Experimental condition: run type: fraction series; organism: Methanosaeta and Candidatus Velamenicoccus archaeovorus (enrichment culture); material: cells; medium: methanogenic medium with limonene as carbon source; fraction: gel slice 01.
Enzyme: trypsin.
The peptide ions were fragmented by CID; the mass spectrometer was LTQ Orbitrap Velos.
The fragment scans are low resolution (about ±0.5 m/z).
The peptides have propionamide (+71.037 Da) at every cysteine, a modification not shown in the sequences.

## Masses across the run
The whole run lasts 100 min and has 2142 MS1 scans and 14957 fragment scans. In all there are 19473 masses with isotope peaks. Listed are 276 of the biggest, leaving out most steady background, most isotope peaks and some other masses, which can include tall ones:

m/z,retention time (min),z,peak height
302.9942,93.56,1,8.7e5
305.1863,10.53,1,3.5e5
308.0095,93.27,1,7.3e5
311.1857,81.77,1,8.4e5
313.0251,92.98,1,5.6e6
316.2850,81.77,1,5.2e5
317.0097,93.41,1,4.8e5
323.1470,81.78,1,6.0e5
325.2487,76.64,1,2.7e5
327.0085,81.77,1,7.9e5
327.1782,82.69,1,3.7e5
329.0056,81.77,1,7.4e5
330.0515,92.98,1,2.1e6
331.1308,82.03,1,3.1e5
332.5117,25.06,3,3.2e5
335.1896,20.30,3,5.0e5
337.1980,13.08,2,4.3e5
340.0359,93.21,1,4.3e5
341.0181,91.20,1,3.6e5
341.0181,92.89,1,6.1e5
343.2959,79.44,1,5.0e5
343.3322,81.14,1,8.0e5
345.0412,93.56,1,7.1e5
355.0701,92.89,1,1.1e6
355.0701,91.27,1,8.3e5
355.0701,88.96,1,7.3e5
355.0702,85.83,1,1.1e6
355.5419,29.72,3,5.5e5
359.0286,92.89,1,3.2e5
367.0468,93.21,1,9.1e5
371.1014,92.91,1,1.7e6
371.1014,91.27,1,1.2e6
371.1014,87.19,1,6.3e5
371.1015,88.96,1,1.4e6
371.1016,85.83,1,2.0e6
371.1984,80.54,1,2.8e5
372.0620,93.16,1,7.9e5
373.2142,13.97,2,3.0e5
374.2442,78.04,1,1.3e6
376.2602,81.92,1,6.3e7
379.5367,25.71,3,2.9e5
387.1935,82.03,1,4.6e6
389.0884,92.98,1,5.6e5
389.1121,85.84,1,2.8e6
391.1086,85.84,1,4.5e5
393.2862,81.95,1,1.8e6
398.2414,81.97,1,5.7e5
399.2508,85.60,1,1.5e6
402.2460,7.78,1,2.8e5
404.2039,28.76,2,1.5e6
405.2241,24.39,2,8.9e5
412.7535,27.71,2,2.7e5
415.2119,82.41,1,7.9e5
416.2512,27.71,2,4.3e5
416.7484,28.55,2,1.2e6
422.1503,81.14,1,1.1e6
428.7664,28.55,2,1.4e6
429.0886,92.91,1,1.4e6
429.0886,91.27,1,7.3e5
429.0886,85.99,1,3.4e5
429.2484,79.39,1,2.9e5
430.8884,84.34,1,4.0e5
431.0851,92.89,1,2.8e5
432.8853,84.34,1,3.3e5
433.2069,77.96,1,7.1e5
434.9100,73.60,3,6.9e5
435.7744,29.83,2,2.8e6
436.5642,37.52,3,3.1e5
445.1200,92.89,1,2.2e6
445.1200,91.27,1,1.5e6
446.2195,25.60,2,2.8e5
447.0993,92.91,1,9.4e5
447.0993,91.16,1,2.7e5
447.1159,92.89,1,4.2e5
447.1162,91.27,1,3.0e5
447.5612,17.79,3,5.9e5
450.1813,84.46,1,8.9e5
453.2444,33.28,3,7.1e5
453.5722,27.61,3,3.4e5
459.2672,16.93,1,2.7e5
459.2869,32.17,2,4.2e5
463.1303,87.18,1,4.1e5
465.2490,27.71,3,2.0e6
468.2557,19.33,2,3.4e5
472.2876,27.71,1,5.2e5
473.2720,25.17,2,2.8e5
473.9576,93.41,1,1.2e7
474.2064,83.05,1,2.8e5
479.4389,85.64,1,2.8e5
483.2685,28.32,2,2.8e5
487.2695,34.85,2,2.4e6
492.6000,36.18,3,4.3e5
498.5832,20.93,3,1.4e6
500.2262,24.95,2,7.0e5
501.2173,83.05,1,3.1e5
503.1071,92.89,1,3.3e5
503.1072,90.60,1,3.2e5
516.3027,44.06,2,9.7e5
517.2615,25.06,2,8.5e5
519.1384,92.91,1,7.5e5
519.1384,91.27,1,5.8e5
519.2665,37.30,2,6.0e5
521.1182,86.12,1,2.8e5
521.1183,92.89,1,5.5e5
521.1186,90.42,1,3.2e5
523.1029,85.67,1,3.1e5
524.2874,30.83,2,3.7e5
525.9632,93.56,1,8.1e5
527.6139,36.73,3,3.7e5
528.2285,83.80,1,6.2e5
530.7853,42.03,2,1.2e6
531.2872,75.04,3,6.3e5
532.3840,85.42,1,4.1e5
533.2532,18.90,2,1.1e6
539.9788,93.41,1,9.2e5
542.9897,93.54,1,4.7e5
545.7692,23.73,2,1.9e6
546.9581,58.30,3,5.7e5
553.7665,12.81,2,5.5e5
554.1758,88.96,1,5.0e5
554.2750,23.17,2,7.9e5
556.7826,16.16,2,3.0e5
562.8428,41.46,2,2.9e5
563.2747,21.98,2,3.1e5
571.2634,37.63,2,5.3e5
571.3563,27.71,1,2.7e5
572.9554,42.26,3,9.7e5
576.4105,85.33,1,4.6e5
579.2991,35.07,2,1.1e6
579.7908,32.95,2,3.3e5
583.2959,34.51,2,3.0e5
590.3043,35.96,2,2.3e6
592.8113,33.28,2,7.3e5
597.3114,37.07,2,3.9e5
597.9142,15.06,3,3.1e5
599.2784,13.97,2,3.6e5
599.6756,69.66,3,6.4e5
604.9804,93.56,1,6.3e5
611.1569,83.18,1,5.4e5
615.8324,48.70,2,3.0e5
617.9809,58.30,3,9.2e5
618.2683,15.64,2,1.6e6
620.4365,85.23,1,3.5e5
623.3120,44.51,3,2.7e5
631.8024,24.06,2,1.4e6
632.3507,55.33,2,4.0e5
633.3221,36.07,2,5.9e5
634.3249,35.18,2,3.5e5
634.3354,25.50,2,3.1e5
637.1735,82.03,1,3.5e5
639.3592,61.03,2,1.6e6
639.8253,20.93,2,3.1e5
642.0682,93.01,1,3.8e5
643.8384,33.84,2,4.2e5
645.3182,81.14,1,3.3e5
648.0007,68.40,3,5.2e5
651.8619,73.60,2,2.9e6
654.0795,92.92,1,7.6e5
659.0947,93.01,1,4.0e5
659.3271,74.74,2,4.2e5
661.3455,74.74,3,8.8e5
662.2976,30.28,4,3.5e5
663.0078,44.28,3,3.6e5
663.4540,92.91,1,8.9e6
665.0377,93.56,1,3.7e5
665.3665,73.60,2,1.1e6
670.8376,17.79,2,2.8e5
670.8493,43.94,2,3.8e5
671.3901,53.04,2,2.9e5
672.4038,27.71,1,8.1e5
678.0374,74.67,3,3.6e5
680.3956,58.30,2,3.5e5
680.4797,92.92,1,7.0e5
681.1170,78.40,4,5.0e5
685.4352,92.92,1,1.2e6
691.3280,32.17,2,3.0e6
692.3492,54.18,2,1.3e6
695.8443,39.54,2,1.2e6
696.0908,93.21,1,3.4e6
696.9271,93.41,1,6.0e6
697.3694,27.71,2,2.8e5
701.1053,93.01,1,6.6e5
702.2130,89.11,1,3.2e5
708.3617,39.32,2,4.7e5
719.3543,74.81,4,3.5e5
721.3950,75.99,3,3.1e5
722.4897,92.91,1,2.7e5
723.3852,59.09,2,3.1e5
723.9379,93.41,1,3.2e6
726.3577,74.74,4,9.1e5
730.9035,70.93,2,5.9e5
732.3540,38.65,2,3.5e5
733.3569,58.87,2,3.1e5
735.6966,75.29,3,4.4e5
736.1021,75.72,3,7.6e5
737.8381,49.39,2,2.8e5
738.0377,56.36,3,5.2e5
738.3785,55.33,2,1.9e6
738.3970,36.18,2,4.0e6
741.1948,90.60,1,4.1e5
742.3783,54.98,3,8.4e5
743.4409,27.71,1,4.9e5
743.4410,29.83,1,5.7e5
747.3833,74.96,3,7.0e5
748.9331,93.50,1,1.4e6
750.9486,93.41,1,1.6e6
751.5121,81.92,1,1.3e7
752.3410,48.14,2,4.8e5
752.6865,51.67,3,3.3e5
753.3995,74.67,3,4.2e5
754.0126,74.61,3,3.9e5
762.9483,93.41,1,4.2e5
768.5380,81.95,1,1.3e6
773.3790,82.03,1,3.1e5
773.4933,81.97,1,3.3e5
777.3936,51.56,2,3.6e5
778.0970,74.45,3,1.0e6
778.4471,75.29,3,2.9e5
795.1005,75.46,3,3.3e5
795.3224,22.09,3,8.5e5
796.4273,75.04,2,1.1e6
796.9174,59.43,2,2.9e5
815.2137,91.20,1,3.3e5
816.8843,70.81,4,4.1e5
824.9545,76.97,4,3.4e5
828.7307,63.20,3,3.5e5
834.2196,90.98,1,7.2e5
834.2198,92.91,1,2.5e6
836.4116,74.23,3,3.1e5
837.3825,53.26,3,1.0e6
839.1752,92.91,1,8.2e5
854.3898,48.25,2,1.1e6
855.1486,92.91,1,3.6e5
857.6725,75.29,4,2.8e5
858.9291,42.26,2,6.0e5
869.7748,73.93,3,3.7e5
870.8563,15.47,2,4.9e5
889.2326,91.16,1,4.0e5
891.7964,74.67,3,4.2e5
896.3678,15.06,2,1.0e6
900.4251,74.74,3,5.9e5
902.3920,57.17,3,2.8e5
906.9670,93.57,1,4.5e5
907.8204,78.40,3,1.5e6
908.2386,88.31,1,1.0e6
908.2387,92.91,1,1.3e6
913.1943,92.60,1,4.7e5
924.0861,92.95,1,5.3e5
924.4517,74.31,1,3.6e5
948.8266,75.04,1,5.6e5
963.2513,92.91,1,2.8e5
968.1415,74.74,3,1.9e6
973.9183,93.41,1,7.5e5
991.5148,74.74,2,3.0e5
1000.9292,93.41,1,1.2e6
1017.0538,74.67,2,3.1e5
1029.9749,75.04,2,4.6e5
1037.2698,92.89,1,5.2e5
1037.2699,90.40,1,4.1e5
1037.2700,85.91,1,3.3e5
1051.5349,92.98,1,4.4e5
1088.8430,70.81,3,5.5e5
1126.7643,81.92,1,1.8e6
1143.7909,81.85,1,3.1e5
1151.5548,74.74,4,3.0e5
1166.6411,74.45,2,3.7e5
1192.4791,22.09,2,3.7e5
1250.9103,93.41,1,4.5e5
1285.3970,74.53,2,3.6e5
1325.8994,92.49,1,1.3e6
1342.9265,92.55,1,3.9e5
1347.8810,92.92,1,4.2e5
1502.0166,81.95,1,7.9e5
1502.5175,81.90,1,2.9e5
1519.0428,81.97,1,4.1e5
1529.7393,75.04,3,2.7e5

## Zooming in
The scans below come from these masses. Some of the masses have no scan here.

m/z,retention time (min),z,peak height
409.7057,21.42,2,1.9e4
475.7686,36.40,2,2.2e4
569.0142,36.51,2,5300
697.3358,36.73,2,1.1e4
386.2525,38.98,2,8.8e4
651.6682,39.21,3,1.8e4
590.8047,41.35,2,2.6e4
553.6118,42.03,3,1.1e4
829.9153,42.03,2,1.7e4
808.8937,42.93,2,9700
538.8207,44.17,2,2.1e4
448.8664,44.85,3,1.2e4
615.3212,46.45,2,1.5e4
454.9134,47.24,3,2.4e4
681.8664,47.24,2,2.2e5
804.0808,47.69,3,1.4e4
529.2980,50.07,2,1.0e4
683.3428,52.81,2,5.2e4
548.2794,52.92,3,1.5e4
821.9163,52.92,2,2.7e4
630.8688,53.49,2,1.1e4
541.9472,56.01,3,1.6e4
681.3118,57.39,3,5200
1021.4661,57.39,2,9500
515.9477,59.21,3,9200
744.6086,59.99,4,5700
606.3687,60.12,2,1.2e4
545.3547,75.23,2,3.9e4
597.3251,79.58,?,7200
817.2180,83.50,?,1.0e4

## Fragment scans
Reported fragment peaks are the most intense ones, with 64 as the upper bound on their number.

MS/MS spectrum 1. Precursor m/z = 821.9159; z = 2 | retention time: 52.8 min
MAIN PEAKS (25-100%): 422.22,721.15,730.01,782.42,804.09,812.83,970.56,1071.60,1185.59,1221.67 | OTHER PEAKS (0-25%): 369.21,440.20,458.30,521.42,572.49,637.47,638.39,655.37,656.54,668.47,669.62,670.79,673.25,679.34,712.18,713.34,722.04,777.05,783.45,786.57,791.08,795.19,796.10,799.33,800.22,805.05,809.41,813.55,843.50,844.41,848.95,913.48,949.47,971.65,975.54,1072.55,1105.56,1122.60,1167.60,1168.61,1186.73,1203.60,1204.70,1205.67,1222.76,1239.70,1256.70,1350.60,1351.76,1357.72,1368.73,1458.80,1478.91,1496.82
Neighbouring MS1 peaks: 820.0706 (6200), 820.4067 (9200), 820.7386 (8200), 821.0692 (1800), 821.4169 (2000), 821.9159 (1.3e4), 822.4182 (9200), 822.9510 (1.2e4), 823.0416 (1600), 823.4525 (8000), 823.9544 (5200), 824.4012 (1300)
Assigned peaks:
y3: 422.22
y4: 521.42
y5: 668.47
y6: 782.42
y7: 913.48
y8: 970.56
y9: 1071.60
y10: 1185.59
y11: 1256.70
y12: 1357.72
y12^2: 679.34
y13: 1458.80
y13^2: 730.01
y14^2: 786.57
b5: 458.30
b6: 572.49
b10: 975.54
b11: 1122.60
b12: 1221.67
b13: 1368.73
b14: 1496.82
y10-H2O: 1167.60
y10-NH3: 1168.61
y11-NH3: 1239.70
y13-H2O^2: 721.15
b4-H2O: 369.21
b7-H2O: 655.37
b9-H2O: 843.50
b9-NH3: 844.41
b11-NH3: 1105.56
b12-H2O: 1203.60
b13-H2O: 1350.60
b13-NH3: 1351.76
b14-H2O: 1478.91
p-H2O^2: 812.83
y5+i: 669.62
y6+i: 783.45
y8+i: 971.65
y9+i: 1072.55
y10+i: 1186.73
b12-H2O+i: 1204.70
b12+i: 1222.76
Match: AITTANTGMNFVFQK
ID confidence: high

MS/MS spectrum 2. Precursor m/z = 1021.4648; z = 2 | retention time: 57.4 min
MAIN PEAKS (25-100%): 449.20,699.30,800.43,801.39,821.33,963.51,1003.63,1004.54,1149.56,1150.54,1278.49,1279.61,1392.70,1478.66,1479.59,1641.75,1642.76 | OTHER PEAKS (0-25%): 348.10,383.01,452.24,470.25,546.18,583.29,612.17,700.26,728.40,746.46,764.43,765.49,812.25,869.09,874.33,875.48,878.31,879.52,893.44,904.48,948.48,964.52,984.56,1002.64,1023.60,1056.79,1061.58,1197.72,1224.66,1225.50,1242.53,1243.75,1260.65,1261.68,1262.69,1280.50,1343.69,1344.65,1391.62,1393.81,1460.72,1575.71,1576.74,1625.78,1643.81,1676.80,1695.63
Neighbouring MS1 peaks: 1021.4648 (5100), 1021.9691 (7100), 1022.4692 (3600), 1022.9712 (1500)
Assigned peaks:
y3: 348.10
y4: 449.20
y5: 612.17
y6: 699.30
y7: 800.43
y8: 963.51
y10: 1149.56
y11: 1278.49
y12: 1391.62
y13: 1478.66
y14: 1641.75
y14^2: 821.33
b7: 764.43
b8: 893.44
b11: 1242.53
b12: 1343.69
y13-H2O: 1460.72
b5-H2O: 546.18
b7-H2O: 746.46
b8-H2O: 875.48
b10-H2O: 1061.58
b11-H2O: 1224.66
b14-H2O: 1575.71
b15-H2O: 1676.80
y6+i: 700.26
y7+i: 801.39
y8+i: 964.52
y10+i: 1150.54
y11+i: 1279.61
b12+i: 1344.65
y13+i: 1479.59
y14+i: 1642.76
Match: ESAIYSIEEGYTSYTSNK
ID confidence: high

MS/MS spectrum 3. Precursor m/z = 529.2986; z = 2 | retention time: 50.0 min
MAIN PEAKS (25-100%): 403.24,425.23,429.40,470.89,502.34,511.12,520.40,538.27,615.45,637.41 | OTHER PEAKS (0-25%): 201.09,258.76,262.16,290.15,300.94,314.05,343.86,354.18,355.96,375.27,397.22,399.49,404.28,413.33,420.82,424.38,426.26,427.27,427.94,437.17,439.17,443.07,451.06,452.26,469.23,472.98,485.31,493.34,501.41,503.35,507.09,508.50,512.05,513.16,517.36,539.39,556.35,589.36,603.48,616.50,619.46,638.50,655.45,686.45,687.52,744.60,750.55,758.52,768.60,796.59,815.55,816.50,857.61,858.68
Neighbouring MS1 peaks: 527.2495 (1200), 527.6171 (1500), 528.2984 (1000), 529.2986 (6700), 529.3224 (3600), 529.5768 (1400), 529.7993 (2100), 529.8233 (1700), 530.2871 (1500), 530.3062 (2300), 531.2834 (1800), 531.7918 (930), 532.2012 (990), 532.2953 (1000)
Assigned peaks:
y2: 290.15
y3: 403.24
y4: 502.34
y5: 615.45
y6: 686.45
y6^2: 343.86
y7: 815.55
b5: 556.35
b6: 655.45
b7: 768.60
y4-NH3: 485.31
b3-H2O: 354.18
b4-H2O: 425.23
b5-H2O: 538.27
b6-H2O: 637.41
b7-H2O: 750.55
p-H2O^2: 520.40
y3+i: 404.28
b4-H2O+i: 426.26
y4+i: 503.35
b5-H2O+i: 539.39
y5+i: 616.50
b6-H2O+i: 638.50
y6+i: 687.52
y7+i: 816.50
Match: ELEALVLDR
ID confidence: high

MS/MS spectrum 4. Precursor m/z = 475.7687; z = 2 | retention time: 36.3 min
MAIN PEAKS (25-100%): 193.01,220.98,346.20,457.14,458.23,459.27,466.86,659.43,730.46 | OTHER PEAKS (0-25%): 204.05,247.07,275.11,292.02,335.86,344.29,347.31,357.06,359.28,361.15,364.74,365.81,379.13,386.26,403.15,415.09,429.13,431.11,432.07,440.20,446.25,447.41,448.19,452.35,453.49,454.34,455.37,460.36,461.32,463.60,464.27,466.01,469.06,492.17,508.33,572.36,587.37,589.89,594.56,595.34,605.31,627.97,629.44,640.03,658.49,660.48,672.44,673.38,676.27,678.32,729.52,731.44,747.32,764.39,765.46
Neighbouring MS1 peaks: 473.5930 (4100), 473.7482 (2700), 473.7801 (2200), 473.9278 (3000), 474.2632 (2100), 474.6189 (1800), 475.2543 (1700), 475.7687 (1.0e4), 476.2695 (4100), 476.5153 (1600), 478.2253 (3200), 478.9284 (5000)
Assigned peaks:
y3: 275.11
y4: 346.20
y5: 459.27
y6: 572.36
y7: 659.43
y8: 730.46
y9^2: 447.41
b2: 220.98
b3: 292.02
b4: 379.13
b5: 492.17
b6: 605.31
b7: 676.27
b8: 747.32
b4-H2O: 361.15
b6-H2O: 587.37
a2: 193.01
p-H2O^2: 466.86
y5+i: 460.36
y7+i: 660.48
y8+i: 731.44
Match: GYASILAAGK
ID confidence: high

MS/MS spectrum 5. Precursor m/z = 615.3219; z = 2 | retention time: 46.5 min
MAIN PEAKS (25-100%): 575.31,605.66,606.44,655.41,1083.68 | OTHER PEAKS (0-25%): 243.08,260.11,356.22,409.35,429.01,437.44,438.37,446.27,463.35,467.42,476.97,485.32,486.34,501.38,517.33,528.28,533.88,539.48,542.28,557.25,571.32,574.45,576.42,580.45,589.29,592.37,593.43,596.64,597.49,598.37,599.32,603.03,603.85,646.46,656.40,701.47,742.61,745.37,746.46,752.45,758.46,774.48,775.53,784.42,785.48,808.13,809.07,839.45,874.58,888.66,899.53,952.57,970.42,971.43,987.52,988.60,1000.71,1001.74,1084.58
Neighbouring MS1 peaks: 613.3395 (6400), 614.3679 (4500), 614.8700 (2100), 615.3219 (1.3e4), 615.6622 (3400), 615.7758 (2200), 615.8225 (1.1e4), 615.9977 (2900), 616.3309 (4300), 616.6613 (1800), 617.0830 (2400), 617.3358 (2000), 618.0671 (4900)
Assigned peaks:
y2: 260.11
y4: 446.27
y5: 575.31
y7: 745.37
y8: 874.58
y9: 987.52
b3: 356.22
b4: 485.32
b5: 542.28
b6: 655.41
b7: 784.42
b8: 899.53
b9: 970.42
b10: 1083.68
y5-H2O: 557.25
b4-H2O: 467.42
b9-H2O: 952.57
b4+i: 486.34
y5+i: 576.42
b6+i: 656.40
y7+i: 746.46
b7+i: 785.48
b9+i: 971.43
y9+i: 988.60
b10+i: 1084.58
Match: NKLEGLEDALQ
ID confidence: high

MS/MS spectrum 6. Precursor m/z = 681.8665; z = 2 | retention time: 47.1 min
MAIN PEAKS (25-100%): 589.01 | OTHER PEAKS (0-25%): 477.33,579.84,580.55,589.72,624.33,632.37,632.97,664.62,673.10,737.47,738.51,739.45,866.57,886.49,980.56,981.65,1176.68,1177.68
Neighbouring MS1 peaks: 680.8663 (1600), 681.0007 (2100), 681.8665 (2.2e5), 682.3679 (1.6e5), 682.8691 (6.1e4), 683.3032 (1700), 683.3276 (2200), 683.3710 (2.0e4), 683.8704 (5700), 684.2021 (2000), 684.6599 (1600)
Assigned peaks:
y5: 477.33
y6: 624.33
y7: 737.47
y9: 980.56
y11: 1176.68
y11^2: 589.01
y12^2: 632.37
b7: 739.45
b8: 886.49
p-H2O^2: 673.10
y7+i: 738.51
y9+i: 981.65
y11+i: 1177.68
Match: VSPVNEIFTGTAK
ID confidence: high

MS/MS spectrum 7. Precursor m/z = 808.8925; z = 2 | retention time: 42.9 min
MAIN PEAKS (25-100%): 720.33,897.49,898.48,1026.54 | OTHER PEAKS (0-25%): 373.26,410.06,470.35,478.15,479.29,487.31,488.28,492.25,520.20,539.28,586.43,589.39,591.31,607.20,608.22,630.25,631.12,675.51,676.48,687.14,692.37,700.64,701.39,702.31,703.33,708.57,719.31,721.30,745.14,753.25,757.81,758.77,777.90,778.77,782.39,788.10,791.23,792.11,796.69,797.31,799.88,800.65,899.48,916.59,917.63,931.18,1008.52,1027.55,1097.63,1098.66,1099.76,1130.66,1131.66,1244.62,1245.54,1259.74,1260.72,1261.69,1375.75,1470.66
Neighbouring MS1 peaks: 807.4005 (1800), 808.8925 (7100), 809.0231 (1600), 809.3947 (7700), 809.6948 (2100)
Assigned peaks:
y3: 373.26
y4: 487.31
y5: 586.43
y6: 701.39
y8: 897.49
y9: 1026.54
y10: 1097.63
y11: 1260.72
y12: 1375.75
b5: 520.20
b6: 591.31
b7: 720.33
b9: 916.59
b11: 1130.66
b12: 1244.62
y4-NH3: 470.35
y7-H2O: 782.39
y9-H2O: 1008.52
b7-H2O: 702.31
a5: 492.25
a7: 692.37
p-H2O^2: 799.88
y4+i: 488.28
b7-H2O+i: 703.33
b7+i: 721.30
y8+i: 898.48
y9+i: 1027.55
y10+i: 1098.66
b11+i: 1131.66
b12+i: 1245.54
y11+i: 1261.69
Match: GAIDYAEPVDVNPEK
ID confidence: high

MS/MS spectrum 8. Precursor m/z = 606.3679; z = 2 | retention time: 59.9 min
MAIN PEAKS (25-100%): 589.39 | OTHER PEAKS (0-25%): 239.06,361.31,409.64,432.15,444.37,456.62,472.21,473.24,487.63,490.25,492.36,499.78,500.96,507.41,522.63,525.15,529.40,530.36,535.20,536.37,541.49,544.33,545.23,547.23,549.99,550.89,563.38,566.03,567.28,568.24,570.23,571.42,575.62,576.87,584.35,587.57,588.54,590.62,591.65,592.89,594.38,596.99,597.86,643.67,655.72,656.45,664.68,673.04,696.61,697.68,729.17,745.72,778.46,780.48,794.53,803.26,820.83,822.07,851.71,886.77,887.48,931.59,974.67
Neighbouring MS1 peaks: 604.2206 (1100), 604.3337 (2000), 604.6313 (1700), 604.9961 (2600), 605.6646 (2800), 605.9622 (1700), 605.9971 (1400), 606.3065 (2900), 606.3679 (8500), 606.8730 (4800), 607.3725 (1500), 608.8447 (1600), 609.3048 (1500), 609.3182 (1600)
Assigned peaks: nothing assigned
Match: unknown

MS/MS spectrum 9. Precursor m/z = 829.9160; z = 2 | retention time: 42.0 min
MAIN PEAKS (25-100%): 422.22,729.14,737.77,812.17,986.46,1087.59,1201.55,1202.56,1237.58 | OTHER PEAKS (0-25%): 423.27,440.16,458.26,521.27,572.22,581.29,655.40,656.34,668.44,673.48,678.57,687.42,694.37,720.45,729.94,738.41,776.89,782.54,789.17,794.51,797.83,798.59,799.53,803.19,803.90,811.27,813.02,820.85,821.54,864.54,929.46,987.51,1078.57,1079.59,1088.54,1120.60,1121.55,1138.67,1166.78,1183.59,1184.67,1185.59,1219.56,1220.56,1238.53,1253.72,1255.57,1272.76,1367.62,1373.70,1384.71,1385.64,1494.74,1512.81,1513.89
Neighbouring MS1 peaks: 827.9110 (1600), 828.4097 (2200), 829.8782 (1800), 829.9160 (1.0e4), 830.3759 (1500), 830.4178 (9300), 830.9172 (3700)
Compared with scan 1, this peptide measures about 16.00 Da heavier. Shared peaks include that scan's b5, b6, y3, y4, y5 and y6. Moved by the same mass: scan 1's b12 to 1237.58, b13 to 1384.71, b14 to 1512.81, y7 to 929.46, y8 to 986.46.
Assigned peaks:
y3: 422.22
y4: 521.27
y5: 668.44
y6: 782.54
y7: 929.46
y8: 986.46
y9: 1087.59
y10: 1201.55
y12: 1373.70
y12^2: 687.42
y13^2: 737.77
y14^2: 794.51
b5: 458.26
b6: 572.22
b7: 673.48
b12: 1237.58
b13: 1384.71
b14: 1512.81
y10-H2O: 1183.59
y11-NH3: 1255.57
b5-H2O: 440.16
b7-H2O: 655.40
b11-H2O: 1120.60
b11-NH3: 1121.55
b12-H2O: 1219.56
b13-NH3: 1367.62
b14-H2O: 1494.74
p-H2O^2: 820.85
y3+i: 423.27
y8+i: 987.51
y9+i: 1088.54
y10+i: 1202.56
b12+i: 1238.53
b13+i: 1385.64
b14+i: 1513.89
Match: AITTANTGM[+15.9949]NFVFQK
ID confidence: high

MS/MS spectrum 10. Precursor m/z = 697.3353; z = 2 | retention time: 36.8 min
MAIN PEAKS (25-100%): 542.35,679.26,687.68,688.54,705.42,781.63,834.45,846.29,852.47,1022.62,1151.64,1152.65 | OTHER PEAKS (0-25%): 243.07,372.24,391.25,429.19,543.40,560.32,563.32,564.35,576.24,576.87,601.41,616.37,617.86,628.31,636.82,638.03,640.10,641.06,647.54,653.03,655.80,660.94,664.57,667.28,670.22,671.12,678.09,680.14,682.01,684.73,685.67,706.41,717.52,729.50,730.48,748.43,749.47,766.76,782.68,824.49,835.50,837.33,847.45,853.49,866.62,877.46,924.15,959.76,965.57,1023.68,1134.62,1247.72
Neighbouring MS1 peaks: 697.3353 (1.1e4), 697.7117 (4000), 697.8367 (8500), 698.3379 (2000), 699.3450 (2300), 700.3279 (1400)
Assigned peaks:
y6: 705.42
y7: 834.45
y8: 965.57
y9: 1022.62
y10: 1151.64
y11^2: 641.06
b2: 243.07
b3: 372.24
b4: 429.19
b5: 560.32
b7: 852.47
b11: 1247.72
y5 or b5-H2O: 542.35
b10 or y10-NH3: 1134.62
p-H2O^2: 688.54
y6+i: 706.41
y7+i: 835.50
b7+i: 853.49
y9+i: 1023.68
y10+i: 1152.65
Match: IEEGMEYPGQIK
ID confidence: high

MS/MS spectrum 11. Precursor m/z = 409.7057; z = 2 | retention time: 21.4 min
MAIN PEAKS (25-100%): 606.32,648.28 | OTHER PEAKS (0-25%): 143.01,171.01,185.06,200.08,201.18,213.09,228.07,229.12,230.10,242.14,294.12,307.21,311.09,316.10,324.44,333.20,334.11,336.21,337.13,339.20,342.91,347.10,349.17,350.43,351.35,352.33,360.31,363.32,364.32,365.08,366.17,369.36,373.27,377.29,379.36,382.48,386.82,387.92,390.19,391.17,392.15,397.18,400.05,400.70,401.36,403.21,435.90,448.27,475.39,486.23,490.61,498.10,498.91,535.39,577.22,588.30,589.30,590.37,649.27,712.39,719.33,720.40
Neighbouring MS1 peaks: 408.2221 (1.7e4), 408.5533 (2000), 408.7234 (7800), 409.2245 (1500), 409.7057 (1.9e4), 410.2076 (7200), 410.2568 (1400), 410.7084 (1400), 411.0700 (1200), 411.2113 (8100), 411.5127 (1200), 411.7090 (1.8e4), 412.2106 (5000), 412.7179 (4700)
Assigned peaks: nothing assigned
Match: not identified

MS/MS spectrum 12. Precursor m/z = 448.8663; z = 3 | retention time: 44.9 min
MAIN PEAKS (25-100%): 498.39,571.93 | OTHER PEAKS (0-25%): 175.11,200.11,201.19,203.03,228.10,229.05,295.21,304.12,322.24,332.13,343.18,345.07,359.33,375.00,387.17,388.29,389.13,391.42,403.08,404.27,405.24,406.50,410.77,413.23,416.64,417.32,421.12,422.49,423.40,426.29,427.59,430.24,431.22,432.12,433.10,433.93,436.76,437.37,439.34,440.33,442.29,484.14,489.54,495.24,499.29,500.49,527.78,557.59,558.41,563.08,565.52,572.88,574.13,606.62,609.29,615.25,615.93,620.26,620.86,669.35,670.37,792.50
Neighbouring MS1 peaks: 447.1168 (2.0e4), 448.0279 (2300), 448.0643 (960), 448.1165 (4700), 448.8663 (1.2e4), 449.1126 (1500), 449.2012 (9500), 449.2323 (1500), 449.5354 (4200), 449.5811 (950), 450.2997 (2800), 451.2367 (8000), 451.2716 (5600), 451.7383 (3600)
Assigned peaks:
y4: 442.29
y5^2: 295.21
y8^2: 498.39
y9^2: 571.93
y10^2: 615.25
b2: 203.03
b3-H2O: 332.13
a2: 175.11
Match: DSFYNEFTHGK
ID confidence: high

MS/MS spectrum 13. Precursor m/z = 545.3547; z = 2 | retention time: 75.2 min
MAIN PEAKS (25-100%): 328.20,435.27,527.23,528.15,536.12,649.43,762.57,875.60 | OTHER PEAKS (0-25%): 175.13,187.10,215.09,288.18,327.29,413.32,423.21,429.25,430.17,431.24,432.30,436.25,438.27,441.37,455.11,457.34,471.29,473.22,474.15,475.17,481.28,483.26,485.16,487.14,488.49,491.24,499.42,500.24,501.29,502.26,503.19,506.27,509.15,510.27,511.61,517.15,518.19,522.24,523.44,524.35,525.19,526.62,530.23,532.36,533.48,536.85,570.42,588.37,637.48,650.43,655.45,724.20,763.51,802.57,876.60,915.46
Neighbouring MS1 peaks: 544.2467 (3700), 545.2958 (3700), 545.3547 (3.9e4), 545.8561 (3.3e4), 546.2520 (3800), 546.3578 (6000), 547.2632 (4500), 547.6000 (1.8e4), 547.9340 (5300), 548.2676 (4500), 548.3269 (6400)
Assigned peaks:
y1: 175.13
y2: 288.18
y3: 435.27
y5: 649.43
y6: 762.57
y7: 875.60
y7^2: 438.27
b2: 215.09
b3: 328.20
b4: 441.37
b6: 655.45
b7: 802.57
b8: 915.46
y7-H2O^2: 429.25
b5-H2O: 524.35
b6-H2O: 637.48
a2: 187.10
a4: 413.32
p-H2O^2: 536.12
y3+i: 436.25
b5-H2O+i: 525.19
y5+i: 650.43
y6+i: 763.51
y7+i: 876.60
Match: TLLLTLFLR
ID confidence: high

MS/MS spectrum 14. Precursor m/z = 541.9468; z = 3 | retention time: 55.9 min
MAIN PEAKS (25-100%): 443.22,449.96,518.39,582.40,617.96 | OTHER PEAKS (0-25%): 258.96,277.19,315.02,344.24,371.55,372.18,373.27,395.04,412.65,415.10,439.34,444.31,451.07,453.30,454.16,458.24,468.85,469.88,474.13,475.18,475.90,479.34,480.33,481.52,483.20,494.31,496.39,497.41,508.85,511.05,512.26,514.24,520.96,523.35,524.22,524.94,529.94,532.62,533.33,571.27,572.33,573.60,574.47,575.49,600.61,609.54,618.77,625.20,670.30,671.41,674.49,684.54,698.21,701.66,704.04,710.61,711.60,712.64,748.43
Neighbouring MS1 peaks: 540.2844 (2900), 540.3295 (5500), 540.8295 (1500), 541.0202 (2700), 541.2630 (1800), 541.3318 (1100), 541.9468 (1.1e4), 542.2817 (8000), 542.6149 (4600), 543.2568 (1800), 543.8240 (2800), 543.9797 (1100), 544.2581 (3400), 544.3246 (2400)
Assigned peaks:
y7^2: 468.85
y8^2: 518.39
y9^2: 582.40
y10^2: 617.96
y11^2: 674.49
y11^3: 449.96
b2: 277.19
b3-H2O: 372.18
b4-H2O: 443.22
b5-H2O: 571.27
b3-H2O+i: 373.27
b4-H2O+i: 444.31
Match: EFLAQVNYLYAHR
ID confidence: fairly high

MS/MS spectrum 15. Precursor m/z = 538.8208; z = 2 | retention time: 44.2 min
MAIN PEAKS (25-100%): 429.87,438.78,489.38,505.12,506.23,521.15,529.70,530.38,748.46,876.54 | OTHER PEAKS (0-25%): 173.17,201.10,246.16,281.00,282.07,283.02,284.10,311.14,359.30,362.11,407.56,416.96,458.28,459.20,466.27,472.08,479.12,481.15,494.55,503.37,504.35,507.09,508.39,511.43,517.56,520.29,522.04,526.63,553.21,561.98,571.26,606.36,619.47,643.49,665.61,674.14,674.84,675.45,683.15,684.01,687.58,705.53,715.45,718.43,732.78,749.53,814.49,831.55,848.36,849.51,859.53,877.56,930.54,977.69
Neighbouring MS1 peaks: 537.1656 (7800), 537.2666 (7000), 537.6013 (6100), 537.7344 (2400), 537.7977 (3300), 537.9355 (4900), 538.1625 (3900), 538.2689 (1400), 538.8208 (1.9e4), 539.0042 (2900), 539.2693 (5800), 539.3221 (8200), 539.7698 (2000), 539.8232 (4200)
Assigned peaks:
y2: 246.16
y3: 359.30
y5: 619.47
y6: 748.46
y7: 876.54
y7^2: 438.78
y8: 977.69
y8^2: 489.38
b2: 201.10
b4: 458.28
b5: 571.26
b6: 718.43
b7: 831.55
b8: 930.54
y7-NH3: 859.53
y7-H2O^2: 429.87
b3-H2O: 311.14
b5-H2O: 553.21
b7-NH3: 814.49
a2: 173.17
p-H2O^2: 529.70
y6+i: 749.53
y7+i: 877.56
Match: VTQELFIVK
ID confidence: high

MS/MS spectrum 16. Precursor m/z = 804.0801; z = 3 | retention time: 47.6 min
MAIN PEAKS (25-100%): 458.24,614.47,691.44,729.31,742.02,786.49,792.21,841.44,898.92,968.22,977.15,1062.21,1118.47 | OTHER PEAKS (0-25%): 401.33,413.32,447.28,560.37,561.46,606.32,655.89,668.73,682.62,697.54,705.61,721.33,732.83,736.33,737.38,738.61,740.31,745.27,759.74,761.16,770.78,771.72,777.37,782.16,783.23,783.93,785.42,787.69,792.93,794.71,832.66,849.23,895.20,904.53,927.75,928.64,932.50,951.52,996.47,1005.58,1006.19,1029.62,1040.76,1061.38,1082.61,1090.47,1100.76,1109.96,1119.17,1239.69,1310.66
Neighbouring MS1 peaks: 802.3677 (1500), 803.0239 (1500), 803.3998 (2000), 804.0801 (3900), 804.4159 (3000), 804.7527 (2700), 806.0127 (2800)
Assigned peaks:
y3: 401.33
y4: 458.24
y6: 614.47
y7: 729.31
y10: 1029.62
y11: 1100.76
y20^2: 1006.19
b12: 1239.69
b13: 1310.66
b13^2: 655.89
b14^2: 691.44
b15^2: 742.02
b17^2: 841.44
b18^2: 898.92
b19^2: 927.75
b20^2: 977.15
b21^2: 1005.58
b22^2: 1062.21
b23^2: 1118.47
y11-H2O: 1082.61
b9-NH3: 951.52
b9 or b20-H2O^2: 968.22
Match: VNVSEPDRAEAAAATQADGVGLLR
ID confidence: high

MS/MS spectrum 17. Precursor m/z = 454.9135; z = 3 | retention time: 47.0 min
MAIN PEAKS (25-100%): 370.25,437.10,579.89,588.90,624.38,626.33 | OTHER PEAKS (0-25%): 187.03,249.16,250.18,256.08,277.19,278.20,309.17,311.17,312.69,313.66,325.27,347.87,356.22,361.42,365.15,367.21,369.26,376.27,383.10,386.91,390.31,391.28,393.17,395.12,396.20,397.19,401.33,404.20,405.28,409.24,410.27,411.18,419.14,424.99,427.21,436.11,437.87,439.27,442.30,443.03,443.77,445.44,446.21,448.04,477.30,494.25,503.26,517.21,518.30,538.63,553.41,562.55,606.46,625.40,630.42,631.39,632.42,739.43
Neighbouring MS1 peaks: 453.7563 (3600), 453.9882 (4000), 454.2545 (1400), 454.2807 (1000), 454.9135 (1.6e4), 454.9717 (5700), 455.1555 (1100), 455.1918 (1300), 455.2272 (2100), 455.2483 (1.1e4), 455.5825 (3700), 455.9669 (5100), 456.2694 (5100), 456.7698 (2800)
Same neutral mass as scan 6, in a different charge state and at about the same time. Shared peaks include that scan's b7, y5, y6 and y11^2.
Assigned peaks:
y4: 376.27
y5: 477.30
y6: 624.38
y6^2: 312.69
y7^2: 369.26
y11^2: 588.90
b2: 187.03
b6: 626.33
b7: 739.43
b7^2: 370.25
b8^2: 443.77
b9^2: 494.25
y11-H2O^2: 579.89
y6+i: 625.40
Match: VSPVNEIFTGTAK
ID confidence: high

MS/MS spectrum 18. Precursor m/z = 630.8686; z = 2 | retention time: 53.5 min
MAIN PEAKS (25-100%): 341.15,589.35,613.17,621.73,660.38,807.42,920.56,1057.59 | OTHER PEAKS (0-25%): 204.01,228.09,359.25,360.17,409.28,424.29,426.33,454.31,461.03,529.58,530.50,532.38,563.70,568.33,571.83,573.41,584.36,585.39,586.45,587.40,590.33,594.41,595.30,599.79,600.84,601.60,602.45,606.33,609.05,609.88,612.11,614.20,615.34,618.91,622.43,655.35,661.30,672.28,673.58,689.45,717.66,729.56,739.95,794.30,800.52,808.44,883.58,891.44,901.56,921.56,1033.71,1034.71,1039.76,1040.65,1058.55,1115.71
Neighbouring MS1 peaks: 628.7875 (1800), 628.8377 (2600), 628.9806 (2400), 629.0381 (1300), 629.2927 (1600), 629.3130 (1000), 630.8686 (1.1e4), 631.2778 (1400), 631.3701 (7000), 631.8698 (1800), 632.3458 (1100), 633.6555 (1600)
Assigned peaks:
y2: 204.01
y4: 360.17
y6: 532.38
y7: 589.35
y8: 660.38
y9: 807.42
y10: 920.56
y10^2: 461.03
y11: 1033.71
b2: 228.09
b3: 341.15
b4: 454.31
b6: 672.28
b7: 729.56
b8: 800.52
b9: 901.56
b11: 1057.59
b5-NH3: 584.36
b6-NH3: 655.35
b9-H2O: 883.58
b11-NH3: 1040.65
a4: 426.33
a5: 573.41
p-H2O^2: 621.73
y7+i: 590.33
y8+i: 661.30
y9+i: 808.44
y10+i: 921.56
y11+i: 1034.71
b11+i: 1058.55
Match: LNIIFAGATGVGK
ID confidence: high

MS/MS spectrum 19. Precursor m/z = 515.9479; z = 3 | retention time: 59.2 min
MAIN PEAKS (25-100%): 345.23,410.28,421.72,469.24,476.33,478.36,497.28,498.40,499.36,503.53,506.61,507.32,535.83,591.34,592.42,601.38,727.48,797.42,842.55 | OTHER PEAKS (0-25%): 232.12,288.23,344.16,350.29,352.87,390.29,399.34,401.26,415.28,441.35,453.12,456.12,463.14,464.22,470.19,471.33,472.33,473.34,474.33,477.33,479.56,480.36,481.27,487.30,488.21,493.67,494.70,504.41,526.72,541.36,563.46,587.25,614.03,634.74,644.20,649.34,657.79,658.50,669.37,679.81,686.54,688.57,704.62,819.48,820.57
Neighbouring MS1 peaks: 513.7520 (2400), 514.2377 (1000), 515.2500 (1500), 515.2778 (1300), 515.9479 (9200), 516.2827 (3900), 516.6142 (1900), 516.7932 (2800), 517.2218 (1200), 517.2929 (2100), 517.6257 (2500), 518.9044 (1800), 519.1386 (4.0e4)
Assigned peaks:
y2: 232.12
y3: 345.23
y4: 476.33
y5: 591.34
y6^2: 352.87
y7: 819.48
y7^2: 410.28
y9^2: 503.53
y12^2: 688.57
y13^3: 497.28
b5: 541.36
b7: 727.48
b8: 842.55
b8^2: 421.72
b9^2: 478.36
b10^2: 535.83
b11^2: 601.38
b13^2: 686.54
y4+i: 477.33
y5+i: 592.42
y7+i: 820.57
Match: GIKLESVDLDMLGR
ID confidence: high

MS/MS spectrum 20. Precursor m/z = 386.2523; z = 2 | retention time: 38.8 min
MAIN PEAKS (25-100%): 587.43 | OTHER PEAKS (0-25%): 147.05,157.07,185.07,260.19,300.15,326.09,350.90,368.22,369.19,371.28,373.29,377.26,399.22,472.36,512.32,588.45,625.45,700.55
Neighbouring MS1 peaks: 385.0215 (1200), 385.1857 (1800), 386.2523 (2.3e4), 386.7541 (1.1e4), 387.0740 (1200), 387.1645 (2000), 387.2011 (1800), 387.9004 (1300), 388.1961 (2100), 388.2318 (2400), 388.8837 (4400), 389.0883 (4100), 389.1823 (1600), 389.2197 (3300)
Assigned peaks:
y1: 147.05
y2: 260.19
y3: 373.29
y4: 472.36
y5: 587.43
y6: 700.55
y6^2: 350.90
b2: 185.07
b3: 300.15
b4: 399.22
b5: 512.32
b6: 625.45
a2: 157.07
p-H2O^2: 377.26
y5+i: 588.45
Match: ALDVILK
ID confidence: high

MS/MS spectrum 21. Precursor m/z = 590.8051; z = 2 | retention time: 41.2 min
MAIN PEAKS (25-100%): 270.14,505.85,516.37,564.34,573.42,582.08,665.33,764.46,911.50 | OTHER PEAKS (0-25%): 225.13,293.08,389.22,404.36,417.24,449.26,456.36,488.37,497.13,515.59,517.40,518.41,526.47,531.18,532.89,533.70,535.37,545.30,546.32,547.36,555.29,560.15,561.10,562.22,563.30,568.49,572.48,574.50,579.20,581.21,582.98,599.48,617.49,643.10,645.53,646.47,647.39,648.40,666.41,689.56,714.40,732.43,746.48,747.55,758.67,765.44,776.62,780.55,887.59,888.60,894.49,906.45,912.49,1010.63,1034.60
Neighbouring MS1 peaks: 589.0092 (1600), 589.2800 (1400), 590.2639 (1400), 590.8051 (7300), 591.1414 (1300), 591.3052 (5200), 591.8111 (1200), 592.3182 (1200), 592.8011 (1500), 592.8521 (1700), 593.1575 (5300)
Assigned peaks:
y3: 449.26
y4: 564.34
y5: 665.33
y6: 764.46
y7: 911.50
y7^2: 456.36
y8: 1010.63
y8^2: 505.85
b3: 270.14
b4: 417.24
b5: 516.37
b6: 617.49
b7: 732.43
b8: 906.45
b9: 1034.60
y4-H2O: 546.32
y5-H2O: 647.39
y6-H2O: 746.48
y7-NH3: 894.49
b6-H2O: 599.48
b7-H2O: 714.40
a4: 389.22
a5: 488.37
p-H2O^2: 582.08
b5+i: 517.40
y5+i: 666.41
y6+i: 765.44
y7+i: 912.49
Match: GLVFVTDCQK
ID confidence: high

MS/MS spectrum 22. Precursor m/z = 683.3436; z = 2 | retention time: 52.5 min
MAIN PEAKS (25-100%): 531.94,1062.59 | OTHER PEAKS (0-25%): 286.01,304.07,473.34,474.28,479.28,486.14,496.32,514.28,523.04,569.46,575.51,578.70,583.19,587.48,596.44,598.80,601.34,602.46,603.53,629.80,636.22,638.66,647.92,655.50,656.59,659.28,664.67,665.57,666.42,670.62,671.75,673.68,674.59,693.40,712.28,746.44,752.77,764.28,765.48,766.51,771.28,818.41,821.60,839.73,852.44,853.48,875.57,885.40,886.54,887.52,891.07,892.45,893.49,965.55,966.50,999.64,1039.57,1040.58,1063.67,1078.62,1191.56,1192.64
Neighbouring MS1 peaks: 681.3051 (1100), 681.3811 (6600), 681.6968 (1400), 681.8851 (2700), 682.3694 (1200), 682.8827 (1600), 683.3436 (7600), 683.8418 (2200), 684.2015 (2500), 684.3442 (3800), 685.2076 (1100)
Assigned peaks:
y3: 474.28
y4: 602.46
y5: 765.48
y6: 852.44
y7: 965.55
y8: 1062.59
y8^2: 531.94
y9^2: 596.44
b3: 304.07
b5: 514.28
b6: 601.34
b7: 764.28
b8: 892.45
b9: 1078.62
b5-H2O: 496.32
b6-H2O: 583.19
b7-H2O: 746.44
y4+i: 603.53
y5+i: 766.51
y6+i: 853.48
b8+i: 893.49
y7+i: 966.50
y8+i: 1063.67
Match: SSEPLSYQWLR
ID confidence: high

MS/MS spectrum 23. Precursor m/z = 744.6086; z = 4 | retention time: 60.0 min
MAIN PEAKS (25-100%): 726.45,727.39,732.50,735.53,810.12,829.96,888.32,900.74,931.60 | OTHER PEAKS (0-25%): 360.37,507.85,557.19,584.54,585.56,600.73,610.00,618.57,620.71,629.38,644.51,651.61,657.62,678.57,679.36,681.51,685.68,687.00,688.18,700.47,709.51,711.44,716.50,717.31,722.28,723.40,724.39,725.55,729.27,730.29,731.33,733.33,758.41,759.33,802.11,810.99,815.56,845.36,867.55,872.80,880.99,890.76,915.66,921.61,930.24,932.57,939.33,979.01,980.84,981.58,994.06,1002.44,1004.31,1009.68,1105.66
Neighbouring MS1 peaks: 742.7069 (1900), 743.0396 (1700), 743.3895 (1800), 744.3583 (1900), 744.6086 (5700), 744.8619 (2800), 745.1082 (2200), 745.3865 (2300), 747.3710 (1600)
Assigned peaks:
y16^2: 810.12
y18^2: 888.32
y19^2: 931.60
b6: 729.27
b12^2: 629.38
Match: QDKDIEADVVSGVPDSGVGHAIGYAMESK as its M+1 isotope
ID confidence: fairly high

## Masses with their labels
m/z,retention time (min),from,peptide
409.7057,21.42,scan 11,not assigned
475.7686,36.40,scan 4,GYASILAAGK
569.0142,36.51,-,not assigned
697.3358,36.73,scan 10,IEEGMEYPGQIK
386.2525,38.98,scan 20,ALDVILK
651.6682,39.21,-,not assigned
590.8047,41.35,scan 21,GLVFVTDCQK
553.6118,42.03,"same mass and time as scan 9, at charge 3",AITTANTGM[+15.9949]NFVFQK
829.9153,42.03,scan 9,AITTANTGM[+15.9949]NFVFQK
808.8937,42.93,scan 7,GAIDYAEPVDVNPEK
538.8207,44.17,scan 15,VTQELFIVK
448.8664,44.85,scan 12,DSFYNEFTHGK
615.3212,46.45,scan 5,NKLEGLEDALQ
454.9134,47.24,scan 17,VSPVNEIFTGTAK
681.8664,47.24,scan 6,VSPVNEIFTGTAK
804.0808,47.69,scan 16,VNVSEPDRAEAAAATQADGVGLLR
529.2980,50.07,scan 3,ELEALVLDR
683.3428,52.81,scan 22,SSEPLSYQWLR
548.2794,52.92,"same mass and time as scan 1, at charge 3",AITTANTGMNFVFQK
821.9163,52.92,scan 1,AITTANTGMNFVFQK
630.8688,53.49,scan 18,LNIIFAGATGVGK
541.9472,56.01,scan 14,EFLAQVNYLYAHR
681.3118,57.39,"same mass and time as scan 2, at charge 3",ESAIYSIEEGYTSYTSNK
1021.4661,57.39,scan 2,ESAIYSIEEGYTSYTSNK
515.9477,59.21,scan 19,GIKLESVDLDMLGR
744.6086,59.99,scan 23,QDKDIEADVVSGVPDSGVGHAIGYAMESK as its M+1 isotope
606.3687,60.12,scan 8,not assigned
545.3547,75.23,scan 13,TLLLTLFLR
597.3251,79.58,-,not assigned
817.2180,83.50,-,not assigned